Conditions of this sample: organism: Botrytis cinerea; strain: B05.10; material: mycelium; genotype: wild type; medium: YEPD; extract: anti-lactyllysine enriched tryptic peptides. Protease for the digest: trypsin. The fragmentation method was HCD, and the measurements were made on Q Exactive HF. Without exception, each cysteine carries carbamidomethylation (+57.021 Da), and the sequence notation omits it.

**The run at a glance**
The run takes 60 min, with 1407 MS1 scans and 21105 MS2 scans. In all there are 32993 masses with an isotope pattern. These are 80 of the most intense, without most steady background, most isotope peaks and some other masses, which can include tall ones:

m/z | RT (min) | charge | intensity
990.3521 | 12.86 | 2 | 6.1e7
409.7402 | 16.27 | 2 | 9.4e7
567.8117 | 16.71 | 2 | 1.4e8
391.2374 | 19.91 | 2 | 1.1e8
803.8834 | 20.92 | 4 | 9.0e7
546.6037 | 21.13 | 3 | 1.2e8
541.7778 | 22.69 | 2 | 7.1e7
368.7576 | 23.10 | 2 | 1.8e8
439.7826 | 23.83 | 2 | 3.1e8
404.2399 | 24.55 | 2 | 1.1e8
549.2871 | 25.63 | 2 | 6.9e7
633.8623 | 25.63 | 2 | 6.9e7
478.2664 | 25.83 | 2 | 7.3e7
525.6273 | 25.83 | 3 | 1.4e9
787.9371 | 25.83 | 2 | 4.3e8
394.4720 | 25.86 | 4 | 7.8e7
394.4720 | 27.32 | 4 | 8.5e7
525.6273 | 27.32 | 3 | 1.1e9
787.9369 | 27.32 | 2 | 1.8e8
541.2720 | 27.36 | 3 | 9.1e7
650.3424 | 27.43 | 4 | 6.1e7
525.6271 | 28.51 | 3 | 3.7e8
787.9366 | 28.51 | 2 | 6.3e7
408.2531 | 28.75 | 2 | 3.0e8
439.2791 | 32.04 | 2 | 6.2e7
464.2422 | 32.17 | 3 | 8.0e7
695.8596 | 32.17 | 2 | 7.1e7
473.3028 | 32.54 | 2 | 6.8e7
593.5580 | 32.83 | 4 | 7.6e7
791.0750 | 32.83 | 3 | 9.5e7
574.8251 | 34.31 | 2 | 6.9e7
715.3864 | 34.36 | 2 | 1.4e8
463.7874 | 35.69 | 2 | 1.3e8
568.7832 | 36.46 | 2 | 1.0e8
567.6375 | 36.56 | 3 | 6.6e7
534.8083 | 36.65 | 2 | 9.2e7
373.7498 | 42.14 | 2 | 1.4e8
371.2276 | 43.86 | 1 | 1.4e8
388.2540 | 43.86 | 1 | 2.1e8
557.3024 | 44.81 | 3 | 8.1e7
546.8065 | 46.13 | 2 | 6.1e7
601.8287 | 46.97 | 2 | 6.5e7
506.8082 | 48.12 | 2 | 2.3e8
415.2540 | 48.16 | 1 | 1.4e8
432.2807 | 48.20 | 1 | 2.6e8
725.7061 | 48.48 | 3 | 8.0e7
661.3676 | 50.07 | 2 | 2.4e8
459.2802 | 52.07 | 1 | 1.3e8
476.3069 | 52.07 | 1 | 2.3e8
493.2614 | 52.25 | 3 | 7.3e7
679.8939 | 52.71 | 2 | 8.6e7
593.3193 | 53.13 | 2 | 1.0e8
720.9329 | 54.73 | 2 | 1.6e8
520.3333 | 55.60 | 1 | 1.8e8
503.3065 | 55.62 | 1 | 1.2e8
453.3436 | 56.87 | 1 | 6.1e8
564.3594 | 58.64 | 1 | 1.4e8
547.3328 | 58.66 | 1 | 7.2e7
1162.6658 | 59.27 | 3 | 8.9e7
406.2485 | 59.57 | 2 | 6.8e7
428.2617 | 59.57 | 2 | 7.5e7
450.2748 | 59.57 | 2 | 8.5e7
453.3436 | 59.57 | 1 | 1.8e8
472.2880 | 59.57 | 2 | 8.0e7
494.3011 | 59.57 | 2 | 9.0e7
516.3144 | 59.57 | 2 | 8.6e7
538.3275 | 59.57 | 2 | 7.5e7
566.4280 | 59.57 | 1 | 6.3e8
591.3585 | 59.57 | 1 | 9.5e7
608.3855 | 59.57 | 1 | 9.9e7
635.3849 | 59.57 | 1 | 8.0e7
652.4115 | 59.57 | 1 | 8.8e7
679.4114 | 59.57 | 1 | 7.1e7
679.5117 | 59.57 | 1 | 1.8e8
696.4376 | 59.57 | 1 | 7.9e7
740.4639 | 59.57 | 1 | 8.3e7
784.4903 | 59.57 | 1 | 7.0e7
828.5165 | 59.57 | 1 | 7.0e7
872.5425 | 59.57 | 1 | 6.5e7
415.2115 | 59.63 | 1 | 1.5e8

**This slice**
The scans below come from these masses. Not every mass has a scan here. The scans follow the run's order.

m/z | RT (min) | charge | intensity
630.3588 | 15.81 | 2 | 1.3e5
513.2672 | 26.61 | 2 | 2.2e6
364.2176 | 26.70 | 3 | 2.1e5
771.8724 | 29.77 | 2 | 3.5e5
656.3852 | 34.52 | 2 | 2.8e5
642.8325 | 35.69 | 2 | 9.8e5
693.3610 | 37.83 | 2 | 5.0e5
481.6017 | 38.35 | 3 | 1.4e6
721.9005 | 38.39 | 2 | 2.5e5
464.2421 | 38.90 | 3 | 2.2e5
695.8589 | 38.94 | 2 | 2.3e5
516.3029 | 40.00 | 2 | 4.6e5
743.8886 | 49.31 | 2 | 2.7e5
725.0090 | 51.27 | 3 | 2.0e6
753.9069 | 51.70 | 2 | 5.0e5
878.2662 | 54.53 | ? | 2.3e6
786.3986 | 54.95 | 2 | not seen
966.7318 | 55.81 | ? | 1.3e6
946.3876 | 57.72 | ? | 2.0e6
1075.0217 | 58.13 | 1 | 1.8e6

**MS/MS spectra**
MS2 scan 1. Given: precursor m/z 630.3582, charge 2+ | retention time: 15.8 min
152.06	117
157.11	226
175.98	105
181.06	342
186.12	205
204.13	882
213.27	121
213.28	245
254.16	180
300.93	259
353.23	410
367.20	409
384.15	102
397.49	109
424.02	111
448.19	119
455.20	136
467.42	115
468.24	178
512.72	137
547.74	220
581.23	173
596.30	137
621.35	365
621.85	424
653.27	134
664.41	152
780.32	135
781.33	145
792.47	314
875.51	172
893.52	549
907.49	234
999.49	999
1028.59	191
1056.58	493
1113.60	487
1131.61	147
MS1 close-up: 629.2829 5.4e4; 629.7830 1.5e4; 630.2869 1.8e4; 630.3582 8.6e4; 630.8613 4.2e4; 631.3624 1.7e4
Labelled peaks:
| m/z | ion |
|---|---|
| 204.13 | y(2) |
| 367.20 | y(3) |
| 468.24 | y(4) |
| 596.30 | y(6) |
| 907.49 | y(8) |
| 254.16 | b(2) |
| 353.23 | b(3) |
| 664.41 | b(5) |
| 792.47 | b(7) |
| 893.52 | b(8) |
| 1056.58 | b(9) |
| 1113.60 | b(10) |
| 186.12 | y(2)-H2O |
| 875.51 | b(8)-H2O |
| 1028.59 | a(9) |
| 621.35 | parent-H2O^2+ |
| 621.85 | parent-H2O^2+ isotope |
Candidate: RPVPK(+86.04)GATYGK - strong

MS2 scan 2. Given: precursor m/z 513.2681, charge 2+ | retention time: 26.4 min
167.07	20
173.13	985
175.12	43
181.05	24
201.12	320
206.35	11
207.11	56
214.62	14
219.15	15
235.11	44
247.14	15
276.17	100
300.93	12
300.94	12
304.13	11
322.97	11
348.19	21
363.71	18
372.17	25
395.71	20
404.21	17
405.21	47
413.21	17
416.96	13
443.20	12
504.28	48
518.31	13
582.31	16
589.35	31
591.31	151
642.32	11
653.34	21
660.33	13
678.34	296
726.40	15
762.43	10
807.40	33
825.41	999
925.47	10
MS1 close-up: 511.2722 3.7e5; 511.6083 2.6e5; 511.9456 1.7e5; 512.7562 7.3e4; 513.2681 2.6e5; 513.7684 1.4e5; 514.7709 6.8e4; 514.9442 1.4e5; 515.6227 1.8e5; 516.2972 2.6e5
Labelled peaks:
| m/z | ion |
|---|---|
| 175.12 | y(1) |
| 276.17 | y(2) |
| 405.21 | y(3) |
| 504.28 | y(4) |
| 591.31 | y(5) |
| 678.34 | y(6) |
| 825.41 | y(7) |
| 413.21 | y(7)^2+ |
| 201.12 | b(2) |
| 348.19 | b(3) |
| 660.33 | y(6)-H2O |
| 807.40 | y(7)-H2O |
| 404.21 | y(7)-H2O^2+ |
| 173.13 | a(2) |
| 219.15 | int VF-CO |
| 247.14 | int VF |
Candidate: TVFSSVETR - very strong
Another precursor seems to contribute: AYHALFM(+15.99)R [z=2] - b(2) 235.11, b(3) 372.17, b(4) 443.20, y(4) 582.31, y(5) 653.34

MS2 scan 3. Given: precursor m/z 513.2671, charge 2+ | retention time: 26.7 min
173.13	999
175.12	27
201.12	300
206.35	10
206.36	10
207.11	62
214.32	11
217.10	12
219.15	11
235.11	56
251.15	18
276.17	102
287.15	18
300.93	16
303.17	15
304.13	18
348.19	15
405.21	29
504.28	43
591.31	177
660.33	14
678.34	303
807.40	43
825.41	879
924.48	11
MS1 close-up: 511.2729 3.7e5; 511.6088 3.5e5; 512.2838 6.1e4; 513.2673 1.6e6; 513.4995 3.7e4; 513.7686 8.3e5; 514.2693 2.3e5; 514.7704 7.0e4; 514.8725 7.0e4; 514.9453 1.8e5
The same precursor as scan 2 and at about the same time. Recurring here: scan 2's b(3), y(1), y(2), y(3), y(4), y(5), y(6) and y(7).
Labelled peaks:
| m/z | ion |
|---|---|
| 175.12 | y(1) |
| 276.17 | y(2) |
| 405.21 | y(3) |
| 504.28 | y(4) |
| 591.31 | y(5) |
| 678.34 | y(6) |
| 825.41 | y(7) |
| 924.48 | y(8) |
| 201.12 | b(2) |
| 348.19 | b(3) |
| 287.15 | y(5)-H2O^2+ |
| 660.33 | y(6)-H2O |
| 807.40 | y(7)-H2O |
| 173.13 | a(2) |
| 207.11 | int FS-CO |
| 217.10 | int FS-H2O |
| 235.11 | int FS |
Candidate: TVFSSVETR - very strong

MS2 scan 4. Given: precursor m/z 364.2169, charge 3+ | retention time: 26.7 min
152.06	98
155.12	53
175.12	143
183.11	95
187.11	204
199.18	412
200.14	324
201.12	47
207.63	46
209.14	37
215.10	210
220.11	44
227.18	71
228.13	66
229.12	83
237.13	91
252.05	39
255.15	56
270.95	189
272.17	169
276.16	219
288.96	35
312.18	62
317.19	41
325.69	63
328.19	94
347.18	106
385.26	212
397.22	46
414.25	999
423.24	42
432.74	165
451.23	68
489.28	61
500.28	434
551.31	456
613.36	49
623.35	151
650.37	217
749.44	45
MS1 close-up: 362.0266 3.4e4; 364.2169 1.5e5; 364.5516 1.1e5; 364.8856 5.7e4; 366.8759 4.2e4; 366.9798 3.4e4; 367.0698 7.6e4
Labelled peaks:
| m/z | ion |
|---|---|
| 175.12 | y(1) |
| 317.19 | y(3) |
| 414.25 | y(4) |
| 207.63 | y(4)^2+ |
| 551.31 | y(5) |
| 276.16 | y(5)^2+ |
| 650.37 | y(6) |
| 325.69 | y(6)^2+ |
| 749.44 | y(7) |
| 432.74 | y(8)^2+ |
| 489.28 | y(9)^2+ |
| 227.18 | b(2) |
| 397.22 | y(4)-NH3 |
| 199.18 | a(2) |
| 187.11 | int DV-CO |
| 201.12 | int LD-CO |
| 209.14 | int VH-CO |
| 215.10 | int DV |
| 229.12 | int LD |
| 237.13 | int VH |
| 328.19 | int LDV |
| 451.23 | int DVVH |
Candidate: LLDVVHPAAR - very strong

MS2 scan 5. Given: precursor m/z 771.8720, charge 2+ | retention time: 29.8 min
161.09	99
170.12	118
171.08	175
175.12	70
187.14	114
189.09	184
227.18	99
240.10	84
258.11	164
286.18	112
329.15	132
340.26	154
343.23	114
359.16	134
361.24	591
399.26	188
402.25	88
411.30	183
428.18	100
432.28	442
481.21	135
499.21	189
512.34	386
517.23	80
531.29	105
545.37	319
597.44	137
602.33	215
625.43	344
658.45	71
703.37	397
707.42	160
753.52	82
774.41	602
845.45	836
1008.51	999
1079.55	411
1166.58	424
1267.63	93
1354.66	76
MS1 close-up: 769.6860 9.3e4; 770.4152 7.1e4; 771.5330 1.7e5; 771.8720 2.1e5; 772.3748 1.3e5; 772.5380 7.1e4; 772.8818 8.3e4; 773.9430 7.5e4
Labelled peaks:
| m/z | ion |
|---|---|
| 175.12 | y(1) |
| 402.25 | y(3) |
| 531.29 | y(4) |
| 602.33 | y(5) |
| 703.37 | y(6) |
| 774.41 | y(7) |
| 845.45 | y(8) |
| 1008.51 | y(9) |
| 1079.55 | y(10) |
| 1166.58 | y(11) |
| 1267.63 | y(12) |
| 1354.66 | y(13) |
| 189.09 | b(2) |
| 171.08 | b(2)-H2O |
| 258.11 | b(3)-H2O |
| 359.16 | b(4)-H2O |
| 517.23 | b(6)-H2O |
| 161.09 | a(2) |
Candidate: STSTSAYAATAENLR - very strong

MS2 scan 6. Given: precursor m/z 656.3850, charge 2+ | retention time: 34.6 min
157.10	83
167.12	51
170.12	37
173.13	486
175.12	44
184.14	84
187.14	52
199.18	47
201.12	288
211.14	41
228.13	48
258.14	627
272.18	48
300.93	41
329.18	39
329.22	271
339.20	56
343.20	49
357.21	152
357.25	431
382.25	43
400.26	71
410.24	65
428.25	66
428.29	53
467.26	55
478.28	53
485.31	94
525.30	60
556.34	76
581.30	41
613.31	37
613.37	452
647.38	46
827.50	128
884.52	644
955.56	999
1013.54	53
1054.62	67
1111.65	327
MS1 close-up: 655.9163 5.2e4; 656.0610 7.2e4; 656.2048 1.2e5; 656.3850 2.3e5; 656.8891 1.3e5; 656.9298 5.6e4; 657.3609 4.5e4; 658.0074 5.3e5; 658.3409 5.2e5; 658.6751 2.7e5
Labelled peaks:
| m/z | ion |
|---|---|
| 357.25 | y(3) |
| 428.29 | y(4) |
| 485.31 | y(5) |
| 556.34 | y(6) |
| 613.37 | y(7) |
| 827.50 | y(8) |
| 884.52 | y(9) |
| 955.56 | y(10) |
| 478.28 | y(10)^2+ |
| 1054.62 | y(11) |
| 1111.65 | y(12) |
| 201.12 | b(2) |
| 258.14 | b(3) |
| 357.21 | b(4) |
| 428.25 | b(5) |
| 339.20 | b(4)-H2O |
| 410.24 | b(5)-H2O |
| 467.26 | b(6)-H2O |
| 173.13 | a(2) |
| 329.22 | a(4) |
| 400.26 | a(5) |
| 647.38 | parent-H2O^2+ |
| 157.10 | int GV |
| 211.14 | int PL |
| 228.13 | int GVA |
| 329.18 | int GK(+86.04)G |
| 343.20 | int AGK(+86.04) |
Candidate: SLGVAGK(+86.04)GAGAPLK - strong

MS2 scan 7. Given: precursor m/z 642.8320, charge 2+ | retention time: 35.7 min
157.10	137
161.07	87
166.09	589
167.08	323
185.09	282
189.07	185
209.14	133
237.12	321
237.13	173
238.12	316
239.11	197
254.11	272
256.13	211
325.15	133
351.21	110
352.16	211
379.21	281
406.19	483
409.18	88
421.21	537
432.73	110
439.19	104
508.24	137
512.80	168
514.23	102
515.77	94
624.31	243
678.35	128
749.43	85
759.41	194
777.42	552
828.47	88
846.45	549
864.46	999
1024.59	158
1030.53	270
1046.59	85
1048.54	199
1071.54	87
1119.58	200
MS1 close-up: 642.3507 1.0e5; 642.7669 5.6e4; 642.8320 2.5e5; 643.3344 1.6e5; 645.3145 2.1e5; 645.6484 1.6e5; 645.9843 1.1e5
Labelled peaks:
| m/z | ion |
|---|---|
| 166.09 | y(1) |
| 237.12 | y(2) |
| 421.21 | y(4) |
| 508.24 | y(5) |
| 379.21 | b(4) |
| 678.35 | b(7) |
| 777.42 | b(8) |
| 864.46 | b(9) |
| 432.73 | b(9)^2+ |
| 1048.54 | b(11) |
| 1119.58 | b(12) |
| 759.41 | b(8)-H2O |
| 846.45 | b(9)-H2O |
| 1030.53 | b(11)-H2O |
| 515.77 | b(11)-H2O^2+ |
| 351.21 | a(4) |
| 749.43 | a(8) |
| 157.10 | int SP-CO |
| 167.08 | int SP-H2O |
| 185.09 | int SP |
| 238.12 | int PSA-H2O |
| 256.13 | int PSA |
Candidate: GIAHPTTVSPSAF - very strong

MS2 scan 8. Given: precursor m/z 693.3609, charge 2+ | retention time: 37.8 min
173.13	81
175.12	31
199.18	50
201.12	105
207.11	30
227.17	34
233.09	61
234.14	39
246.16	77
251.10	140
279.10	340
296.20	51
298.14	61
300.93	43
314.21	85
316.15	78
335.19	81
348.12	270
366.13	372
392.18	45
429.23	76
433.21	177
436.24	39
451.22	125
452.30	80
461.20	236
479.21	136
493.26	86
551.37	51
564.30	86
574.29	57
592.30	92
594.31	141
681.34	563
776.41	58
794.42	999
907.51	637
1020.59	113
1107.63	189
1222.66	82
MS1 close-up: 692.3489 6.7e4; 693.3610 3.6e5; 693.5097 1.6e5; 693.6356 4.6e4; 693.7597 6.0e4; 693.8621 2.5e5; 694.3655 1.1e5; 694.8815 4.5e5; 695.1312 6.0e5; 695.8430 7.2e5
Labelled peaks:
| m/z | ion |
|---|---|
| 234.14 | y(2) |
| 335.19 | y(3) |
| 436.24 | y(4) |
| 493.26 | y(5) |
| 594.31 | y(6) |
| 681.34 | y(7) |
| 794.42 | y(8) |
| 907.51 | y(9) |
| 1020.59 | y(10) |
| 1107.63 | y(11) |
| 1222.66 | y(12) |
| 279.10 | b(2) |
| 366.13 | b(3) |
| 479.21 | b(4) |
| 592.30 | b(5) |
| 776.41 | y(8)-H2O |
| 348.12 | b(3)-H2O |
| 461.20 | b(4)-H2O |
| 574.29 | b(5)-H2O |
| 251.10 | a(2) |
| 451.22 | a(4) |
| 564.30 | a(5) |
| 173.13 | int SL-CO |
| 199.18 | int LI-CO |
| 201.12 | int SL |
| 227.17 | int LI |
| 296.20 | int SLI-H2O |
| 298.14 | int DSL-H2O |
| 314.21 | int SLI |
| 316.15 | int DSL |
| 429.23 | int DSLI |
Candidate: YDSLIISTGTTSK - very strong

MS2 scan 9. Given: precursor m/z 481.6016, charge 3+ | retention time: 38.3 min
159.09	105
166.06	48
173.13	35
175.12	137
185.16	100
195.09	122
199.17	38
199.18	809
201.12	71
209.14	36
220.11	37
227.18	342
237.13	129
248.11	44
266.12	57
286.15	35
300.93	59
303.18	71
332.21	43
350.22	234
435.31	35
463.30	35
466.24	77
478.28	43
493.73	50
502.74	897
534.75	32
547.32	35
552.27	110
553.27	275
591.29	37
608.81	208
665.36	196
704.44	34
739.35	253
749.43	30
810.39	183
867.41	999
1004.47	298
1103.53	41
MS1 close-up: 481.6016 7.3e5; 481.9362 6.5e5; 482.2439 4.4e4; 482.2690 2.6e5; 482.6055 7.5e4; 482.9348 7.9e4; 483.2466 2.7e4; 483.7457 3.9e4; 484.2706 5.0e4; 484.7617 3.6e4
Labelled peaks:
| m/z | ion |
|---|---|
| 175.12 | y(1) |
| 303.18 | y(2) |
| 466.24 | y(3) |
| 553.27 | y(4) |
| 739.35 | y(5) |
| 810.39 | y(6) |
| 867.41 | y(7) |
| 1004.47 | y(8) |
| 502.74 | y(8)^2+ |
| 1103.53 | y(9) |
| 552.27 | y(9)^2+ |
| 608.81 | y(10)^2+ |
| 665.36 | y(11)^2+ |
| 227.18 | b(2) |
| 704.44 | b(7) |
| 286.15 | y(2)-NH3 |
| 493.73 | y(8)-H2O^2+ |
| 199.18 | a(2) |
| 195.09 | int HG |
| 209.14 | int VH-CO |
| 237.13 | int VH |
| 266.12 | int HGA |
| 350.22 | int LVH |
| 463.30 | int LLVH |
| 159.09 | immonium W |
Candidate: LLLVHGAWSYQR - very strong

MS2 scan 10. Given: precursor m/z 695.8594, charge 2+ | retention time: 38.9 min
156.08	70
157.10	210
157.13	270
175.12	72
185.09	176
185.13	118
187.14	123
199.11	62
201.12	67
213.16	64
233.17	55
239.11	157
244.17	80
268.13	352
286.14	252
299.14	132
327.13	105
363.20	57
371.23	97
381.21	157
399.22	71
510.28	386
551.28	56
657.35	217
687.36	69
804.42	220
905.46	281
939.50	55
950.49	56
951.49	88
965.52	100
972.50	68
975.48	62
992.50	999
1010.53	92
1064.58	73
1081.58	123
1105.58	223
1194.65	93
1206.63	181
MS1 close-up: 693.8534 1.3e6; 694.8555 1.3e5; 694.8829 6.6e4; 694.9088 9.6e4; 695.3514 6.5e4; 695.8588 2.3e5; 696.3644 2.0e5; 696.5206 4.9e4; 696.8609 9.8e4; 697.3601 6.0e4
Labelled peaks:
| m/z | ion |
|---|---|
| 175.12 | y(1) |
| 510.28 | y(4) |
| 657.35 | y(5) |
| 804.42 | y(6) |
| 905.46 | y(7) |
| 992.50 | y(8) |
| 1105.58 | y(9) |
| 1206.63 | y(10) |
| 185.09 | b(2) |
| 286.14 | b(3) |
| 399.22 | b(4) |
| 975.48 | y(8)-NH3 |
| 268.13 | b(3)-H2O |
| 381.21 | b(4)-H2O |
| 157.10 | a(2) |
| 371.23 | a(4) |
| 199.11 | int PT |
| 201.12 | int IS |
| 239.11 | int HT |
Candidate: SPTISTFFPHTR - very strong

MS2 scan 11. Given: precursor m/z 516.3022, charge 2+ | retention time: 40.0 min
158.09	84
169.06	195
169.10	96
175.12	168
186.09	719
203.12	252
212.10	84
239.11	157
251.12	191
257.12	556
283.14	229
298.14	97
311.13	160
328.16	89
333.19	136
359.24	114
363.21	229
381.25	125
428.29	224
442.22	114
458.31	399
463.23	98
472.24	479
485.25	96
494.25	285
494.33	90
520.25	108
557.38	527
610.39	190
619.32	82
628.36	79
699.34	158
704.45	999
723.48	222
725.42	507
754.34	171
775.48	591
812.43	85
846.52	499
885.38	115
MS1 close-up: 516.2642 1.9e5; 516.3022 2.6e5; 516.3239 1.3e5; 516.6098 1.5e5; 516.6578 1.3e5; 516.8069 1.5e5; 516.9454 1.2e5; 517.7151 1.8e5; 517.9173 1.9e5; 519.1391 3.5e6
Labelled peaks:
| m/z | ion |
|---|---|
| 175.12 | y(1) |
| 359.24 | y(3) |
| 458.31 | y(4) |
| 557.38 | y(5) |
| 704.45 | y(6) |
| 775.48 | y(7) |
| 846.52 | y(8) |
| 186.09 | b(2) |
| 257.12 | b(3) |
| 328.16 | b(4) |
| 169.06 | b(2)-NH3 |
| 239.11 | b(3)-H2O |
| 311.13 | b(4)-NH3 |
| 158.09 | a(2) |
Candidate: ANAAFVVLAR - very strong

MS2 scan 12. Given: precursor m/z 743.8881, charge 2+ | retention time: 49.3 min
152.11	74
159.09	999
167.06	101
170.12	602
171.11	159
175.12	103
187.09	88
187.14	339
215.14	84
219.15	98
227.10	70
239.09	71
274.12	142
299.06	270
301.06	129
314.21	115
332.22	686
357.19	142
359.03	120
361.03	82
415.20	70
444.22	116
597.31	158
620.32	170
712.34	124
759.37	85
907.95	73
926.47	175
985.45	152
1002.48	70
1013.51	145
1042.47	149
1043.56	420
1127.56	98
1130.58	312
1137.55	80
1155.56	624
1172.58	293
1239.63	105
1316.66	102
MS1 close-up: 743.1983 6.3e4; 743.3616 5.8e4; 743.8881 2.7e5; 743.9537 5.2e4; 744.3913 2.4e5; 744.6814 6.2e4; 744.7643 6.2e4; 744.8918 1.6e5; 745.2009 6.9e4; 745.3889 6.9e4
Labelled peaks:
| m/z | ion |
|---|---|
| 332.22 | y(2) |
| 1043.56 | y(9) |
| 1130.58 | y(10) |
| 1316.66 | y(11) |
| 171.11 | b(2) |
| 357.19 | b(3) |
| 444.22 | b(4) |
| 985.45 | b(9) |
| 1042.47 | b(10) |
| 1155.56 | b(11) |
| 314.21 | y(2)-H2O |
| 1137.55 | b(11)-H2O |
| 1127.56 | a(11) |
| 274.12 | int WS |
| 159.09 | immonium W |
Candidate: GIWSPYHSGGIK(+86.04)V - strong

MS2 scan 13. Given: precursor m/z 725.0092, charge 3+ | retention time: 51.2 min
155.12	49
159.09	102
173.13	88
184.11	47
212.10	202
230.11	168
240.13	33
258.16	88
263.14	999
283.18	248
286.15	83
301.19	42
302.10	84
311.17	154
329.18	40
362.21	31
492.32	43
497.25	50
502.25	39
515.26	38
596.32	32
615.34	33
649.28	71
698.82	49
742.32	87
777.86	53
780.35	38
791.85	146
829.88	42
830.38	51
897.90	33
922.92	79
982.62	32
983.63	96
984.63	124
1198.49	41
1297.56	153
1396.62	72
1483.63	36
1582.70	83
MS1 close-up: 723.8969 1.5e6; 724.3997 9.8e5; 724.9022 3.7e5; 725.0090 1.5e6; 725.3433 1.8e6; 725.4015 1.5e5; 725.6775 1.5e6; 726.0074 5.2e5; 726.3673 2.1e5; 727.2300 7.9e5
Labelled peaks:
| m/z | ion |
|---|---|
| 263.14 | y(2) |
| 362.21 | y(3) |
| 780.35 | y(12)^2+ |
| 829.88 | y(13)^2+ |
| 922.92 | y(14)^2+ |
| 230.11 | b(3) |
| 329.18 | b(4) |
| 515.26 | b(5) |
| 212.10 | b(3)-H2O |
| 311.17 | b(4)-H2O |
| 497.25 | b(5)-H2O |
| 596.32 | b(6)-H2O |
| 301.19 | a(4) |
| 258.16 | int VW-CO |
| 286.15 | int VW |
| 502.25 | int HHQV |
| 159.09 | immonium W |
| 830.38 | y(13)^2+ isotope |
Candidate: AGTVWVNCYNMLHHQVPF - strong

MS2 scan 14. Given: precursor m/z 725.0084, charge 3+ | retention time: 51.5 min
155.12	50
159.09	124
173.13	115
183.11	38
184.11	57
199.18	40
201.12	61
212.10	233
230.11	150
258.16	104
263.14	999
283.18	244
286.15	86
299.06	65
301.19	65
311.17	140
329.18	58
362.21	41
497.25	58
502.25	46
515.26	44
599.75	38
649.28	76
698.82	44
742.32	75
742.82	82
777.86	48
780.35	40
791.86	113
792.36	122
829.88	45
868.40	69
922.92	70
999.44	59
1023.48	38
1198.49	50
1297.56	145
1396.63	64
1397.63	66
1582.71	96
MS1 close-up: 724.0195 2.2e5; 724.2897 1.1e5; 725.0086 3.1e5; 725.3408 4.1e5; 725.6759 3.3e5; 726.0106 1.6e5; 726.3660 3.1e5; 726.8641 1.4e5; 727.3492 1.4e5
Same precursor as scan 13 and at about the same time. Recurring here: that scan's b(3), b(4), b(5), y(2), y(3), y(12)^2+, y(13)^2+ and y(14)^2+.
Labelled peaks:
| m/z | ion |
|---|---|
| 263.14 | y(2) |
| 362.21 | y(3) |
| 780.35 | y(12)^2+ |
| 829.88 | y(13)^2+ |
| 922.92 | y(14)^2+ |
| 230.11 | b(3) |
| 329.18 | b(4) |
| 515.26 | b(5) |
| 212.10 | b(3)-H2O |
| 311.17 | b(4)-H2O |
| 497.25 | b(5)-H2O |
| 301.19 | a(4) |
| 173.13 | int TV-CO |
| 183.11 | int TV-H2O |
| 201.12 | int TV |
| 258.16 | int VW-CO |
| 286.15 | int VW |
| 502.25 | int HHQV |
| 159.09 | immonium W |
Candidate: AGTVWVNCYNMLHHQVPF - strong

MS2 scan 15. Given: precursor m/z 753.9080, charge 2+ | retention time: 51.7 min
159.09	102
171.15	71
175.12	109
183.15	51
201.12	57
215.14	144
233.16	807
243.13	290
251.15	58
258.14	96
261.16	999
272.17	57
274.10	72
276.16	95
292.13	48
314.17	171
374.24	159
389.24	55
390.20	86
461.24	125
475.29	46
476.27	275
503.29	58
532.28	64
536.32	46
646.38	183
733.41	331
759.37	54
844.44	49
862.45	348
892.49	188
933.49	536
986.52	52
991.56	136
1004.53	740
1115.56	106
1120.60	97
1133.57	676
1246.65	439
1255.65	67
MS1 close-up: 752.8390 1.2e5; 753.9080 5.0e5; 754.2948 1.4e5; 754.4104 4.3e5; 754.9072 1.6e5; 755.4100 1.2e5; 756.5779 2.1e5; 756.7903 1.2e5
Labelled peaks:
| m/z | ion |
|---|---|
| 276.16 | y(2) |
| 389.24 | y(3) |
| 476.27 | y(4) |
| 646.38 | y(6) |
| 733.41 | y(7) |
| 862.45 | y(8) |
| 933.49 | y(9) |
| 1004.53 | y(10) |
| 1133.57 | y(11) |
| 1246.65 | y(12) |
| 261.16 | b(2) |
| 374.24 | b(3) |
| 503.29 | b(4) |
| 258.14 | y(2)-H2O |
| 844.44 | y(8)-H2O |
| 986.52 | y(10)-H2O |
| 1115.56 | y(11)-H2O |
| 233.16 | a(2) |
| 475.29 | a(4) |
| 201.12 | int IS |
| 215.14 | int IE-CO |
| 243.13 | int IE |
| 274.10 | int ESG |
| 314.17 | int IEA |
| 390.20 | int FIE |
| 461.24 | int FIEA |
Candidate: LFIEAAESGISIEK - very strong

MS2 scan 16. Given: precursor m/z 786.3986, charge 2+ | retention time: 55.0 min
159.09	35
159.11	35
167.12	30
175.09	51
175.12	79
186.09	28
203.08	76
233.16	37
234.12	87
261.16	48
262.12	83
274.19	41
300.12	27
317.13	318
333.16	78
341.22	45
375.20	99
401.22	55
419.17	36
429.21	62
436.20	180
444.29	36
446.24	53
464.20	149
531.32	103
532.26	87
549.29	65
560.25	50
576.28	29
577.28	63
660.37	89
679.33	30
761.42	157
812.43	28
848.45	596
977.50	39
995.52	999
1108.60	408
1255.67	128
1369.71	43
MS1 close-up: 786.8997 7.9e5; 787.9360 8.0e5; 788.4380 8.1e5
Labelled peaks:
| m/z | ion |
|---|---|
| 175.12 | y(1) |
| 274.19 | y(2) |
| 444.29 | y(4) |
| 531.32 | y(5) |
| 660.37 | y(6) |
| 761.42 | y(7) |
| 848.45 | y(8) |
| 995.52 | y(9) |
| 1108.60 | y(10) |
| 1255.67 | y(11) |
| 1369.71 | y(12) |
| 203.08 | b(2) |
| 317.13 | b(3) |
| 464.20 | b(4) |
| 577.28 | b(5) |
| 977.50 | y(9)-H2O |
| 560.25 | b(5)-NH3 |
| 175.09 | a(2) |
| 436.20 | a(4) |
| 549.29 | a(5) |
| 186.09 | int AN |
| 233.16 | int FL-CO |
| 234.12 | int NF-CO |
| 261.16 | int FL |
| 262.12 | int NF |
| 333.16 | int ANF |
| 375.20 | int NFL |
| 446.24 | int ANFL |
Candidate: MANFLFSTESAVVR - very strong

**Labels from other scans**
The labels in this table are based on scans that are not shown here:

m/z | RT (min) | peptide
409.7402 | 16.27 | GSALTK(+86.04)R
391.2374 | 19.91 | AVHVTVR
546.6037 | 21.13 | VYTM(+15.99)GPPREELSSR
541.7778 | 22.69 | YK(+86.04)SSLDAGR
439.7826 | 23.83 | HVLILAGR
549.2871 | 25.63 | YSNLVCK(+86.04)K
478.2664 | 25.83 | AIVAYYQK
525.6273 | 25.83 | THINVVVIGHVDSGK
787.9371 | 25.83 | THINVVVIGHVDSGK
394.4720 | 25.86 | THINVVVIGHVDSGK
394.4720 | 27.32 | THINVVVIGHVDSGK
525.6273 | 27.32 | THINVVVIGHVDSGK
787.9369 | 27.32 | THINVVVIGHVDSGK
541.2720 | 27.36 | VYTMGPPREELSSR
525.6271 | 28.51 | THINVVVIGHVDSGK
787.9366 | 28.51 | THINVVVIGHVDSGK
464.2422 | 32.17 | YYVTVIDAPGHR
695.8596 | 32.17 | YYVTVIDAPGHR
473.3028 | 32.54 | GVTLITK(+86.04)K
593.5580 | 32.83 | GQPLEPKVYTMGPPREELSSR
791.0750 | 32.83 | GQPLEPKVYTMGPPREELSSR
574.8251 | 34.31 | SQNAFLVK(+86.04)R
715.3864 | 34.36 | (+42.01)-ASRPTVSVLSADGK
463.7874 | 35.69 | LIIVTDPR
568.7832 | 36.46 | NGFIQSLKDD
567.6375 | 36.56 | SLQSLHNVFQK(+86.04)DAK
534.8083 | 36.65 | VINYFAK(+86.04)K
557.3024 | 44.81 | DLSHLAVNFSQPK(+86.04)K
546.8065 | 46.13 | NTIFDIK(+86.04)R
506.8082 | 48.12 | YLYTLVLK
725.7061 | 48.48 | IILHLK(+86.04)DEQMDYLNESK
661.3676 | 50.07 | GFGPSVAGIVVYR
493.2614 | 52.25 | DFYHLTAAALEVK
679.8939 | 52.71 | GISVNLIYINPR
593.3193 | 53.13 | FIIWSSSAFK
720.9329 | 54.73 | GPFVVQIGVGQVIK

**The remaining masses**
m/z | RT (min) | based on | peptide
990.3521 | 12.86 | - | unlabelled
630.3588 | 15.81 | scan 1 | RPVPK(+86.04)GATYGK
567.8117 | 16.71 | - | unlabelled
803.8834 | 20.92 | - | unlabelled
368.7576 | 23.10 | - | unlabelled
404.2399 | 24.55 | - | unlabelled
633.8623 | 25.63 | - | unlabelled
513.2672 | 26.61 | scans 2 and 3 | TVFSSVETR
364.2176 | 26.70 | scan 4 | LLDVVHPAAR
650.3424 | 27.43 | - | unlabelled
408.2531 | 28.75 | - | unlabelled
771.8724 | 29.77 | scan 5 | STSTSAYAATAENLR
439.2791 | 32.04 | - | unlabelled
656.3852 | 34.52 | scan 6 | SLGVAGK(+86.04)GAGAPLK
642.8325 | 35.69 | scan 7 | GIAHPTTVSPSAF
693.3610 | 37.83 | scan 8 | YDSLIISTGTTSK
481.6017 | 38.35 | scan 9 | LLLVHGAWSYQR
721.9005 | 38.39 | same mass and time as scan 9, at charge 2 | LLLVHGAWSYQR
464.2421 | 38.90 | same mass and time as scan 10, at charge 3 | SPTISTFFPHTR
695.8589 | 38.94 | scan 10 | SPTISTFFPHTR
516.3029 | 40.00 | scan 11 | ANAAFVVLAR
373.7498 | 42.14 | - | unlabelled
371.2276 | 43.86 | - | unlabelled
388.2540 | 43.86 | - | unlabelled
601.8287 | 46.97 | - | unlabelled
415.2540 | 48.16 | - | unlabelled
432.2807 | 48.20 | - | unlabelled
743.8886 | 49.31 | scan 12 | GIWSPYHSGGIK(+86.04)V
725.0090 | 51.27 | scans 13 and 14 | AGTVWVNCYNMLHHQVPF
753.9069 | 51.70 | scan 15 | LFIEAAESGISIEK
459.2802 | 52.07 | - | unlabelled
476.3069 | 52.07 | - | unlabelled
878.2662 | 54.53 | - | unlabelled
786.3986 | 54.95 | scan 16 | MANFLFSTESAVVR
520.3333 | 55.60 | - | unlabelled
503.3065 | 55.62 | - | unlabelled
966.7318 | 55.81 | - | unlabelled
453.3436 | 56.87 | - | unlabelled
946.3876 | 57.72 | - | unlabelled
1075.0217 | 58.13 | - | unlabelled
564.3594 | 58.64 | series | likely an ethoxylated polymer, one of a series 44.026 Da apart in neutral mass
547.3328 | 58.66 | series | likely an ethoxylated polymer, one of a series 44.026 Da apart in neutral mass
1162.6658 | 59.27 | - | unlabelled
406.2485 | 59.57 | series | likely an ethoxylated polymer, one of a series 44.026 Da apart in neutral mass
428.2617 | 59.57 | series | likely an ethoxylated polymer, one of a series 44.026 Da apart in neutral mass
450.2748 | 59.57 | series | likely an ethoxylated polymer, one of a series 44.026 Da apart in neutral mass
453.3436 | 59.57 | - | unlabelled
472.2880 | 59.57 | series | likely an ethoxylated polymer, one of a series 44.026 Da apart in neutral mass
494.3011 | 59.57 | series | likely an ethoxylated polymer, one of a series 44.026 Da apart in neutral mass
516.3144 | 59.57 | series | likely an ethoxylated polymer, one of a series 44.026 Da apart in neutral mass
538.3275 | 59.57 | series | likely an ethoxylated polymer, one of a series 44.026 Da apart in neutral mass
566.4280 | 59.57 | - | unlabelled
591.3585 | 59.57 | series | likely an ethoxylated polymer, one of a series 44.026 Da apart in neutral mass
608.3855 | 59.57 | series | likely an ethoxylated polymer, one of a series 44.026 Da apart in neutral mass
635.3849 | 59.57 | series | likely an ethoxylated polymer, one of a series 44.026 Da apart in neutral mass
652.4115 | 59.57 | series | likely an ethoxylated polymer, one of a series 44.026 Da apart in neutral mass
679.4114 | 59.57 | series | likely an ethoxylated polymer, one of a series 44.026 Da apart in neutral mass
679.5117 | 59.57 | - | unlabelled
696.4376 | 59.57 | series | likely an ethoxylated polymer, one of a series 44.026 Da apart in neutral mass
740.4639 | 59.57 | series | likely an ethoxylated polymer, one of a series 44.026 Da apart in neutral mass
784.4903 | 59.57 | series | likely an ethoxylated polymer, one of a series 44.026 Da apart in neutral mass
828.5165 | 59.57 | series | likely an ethoxylated polymer, one of a series 44.026 Da apart in neutral mass
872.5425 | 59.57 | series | likely an ethoxylated polymer, one of a series 44.026 Da apart in neutral mass
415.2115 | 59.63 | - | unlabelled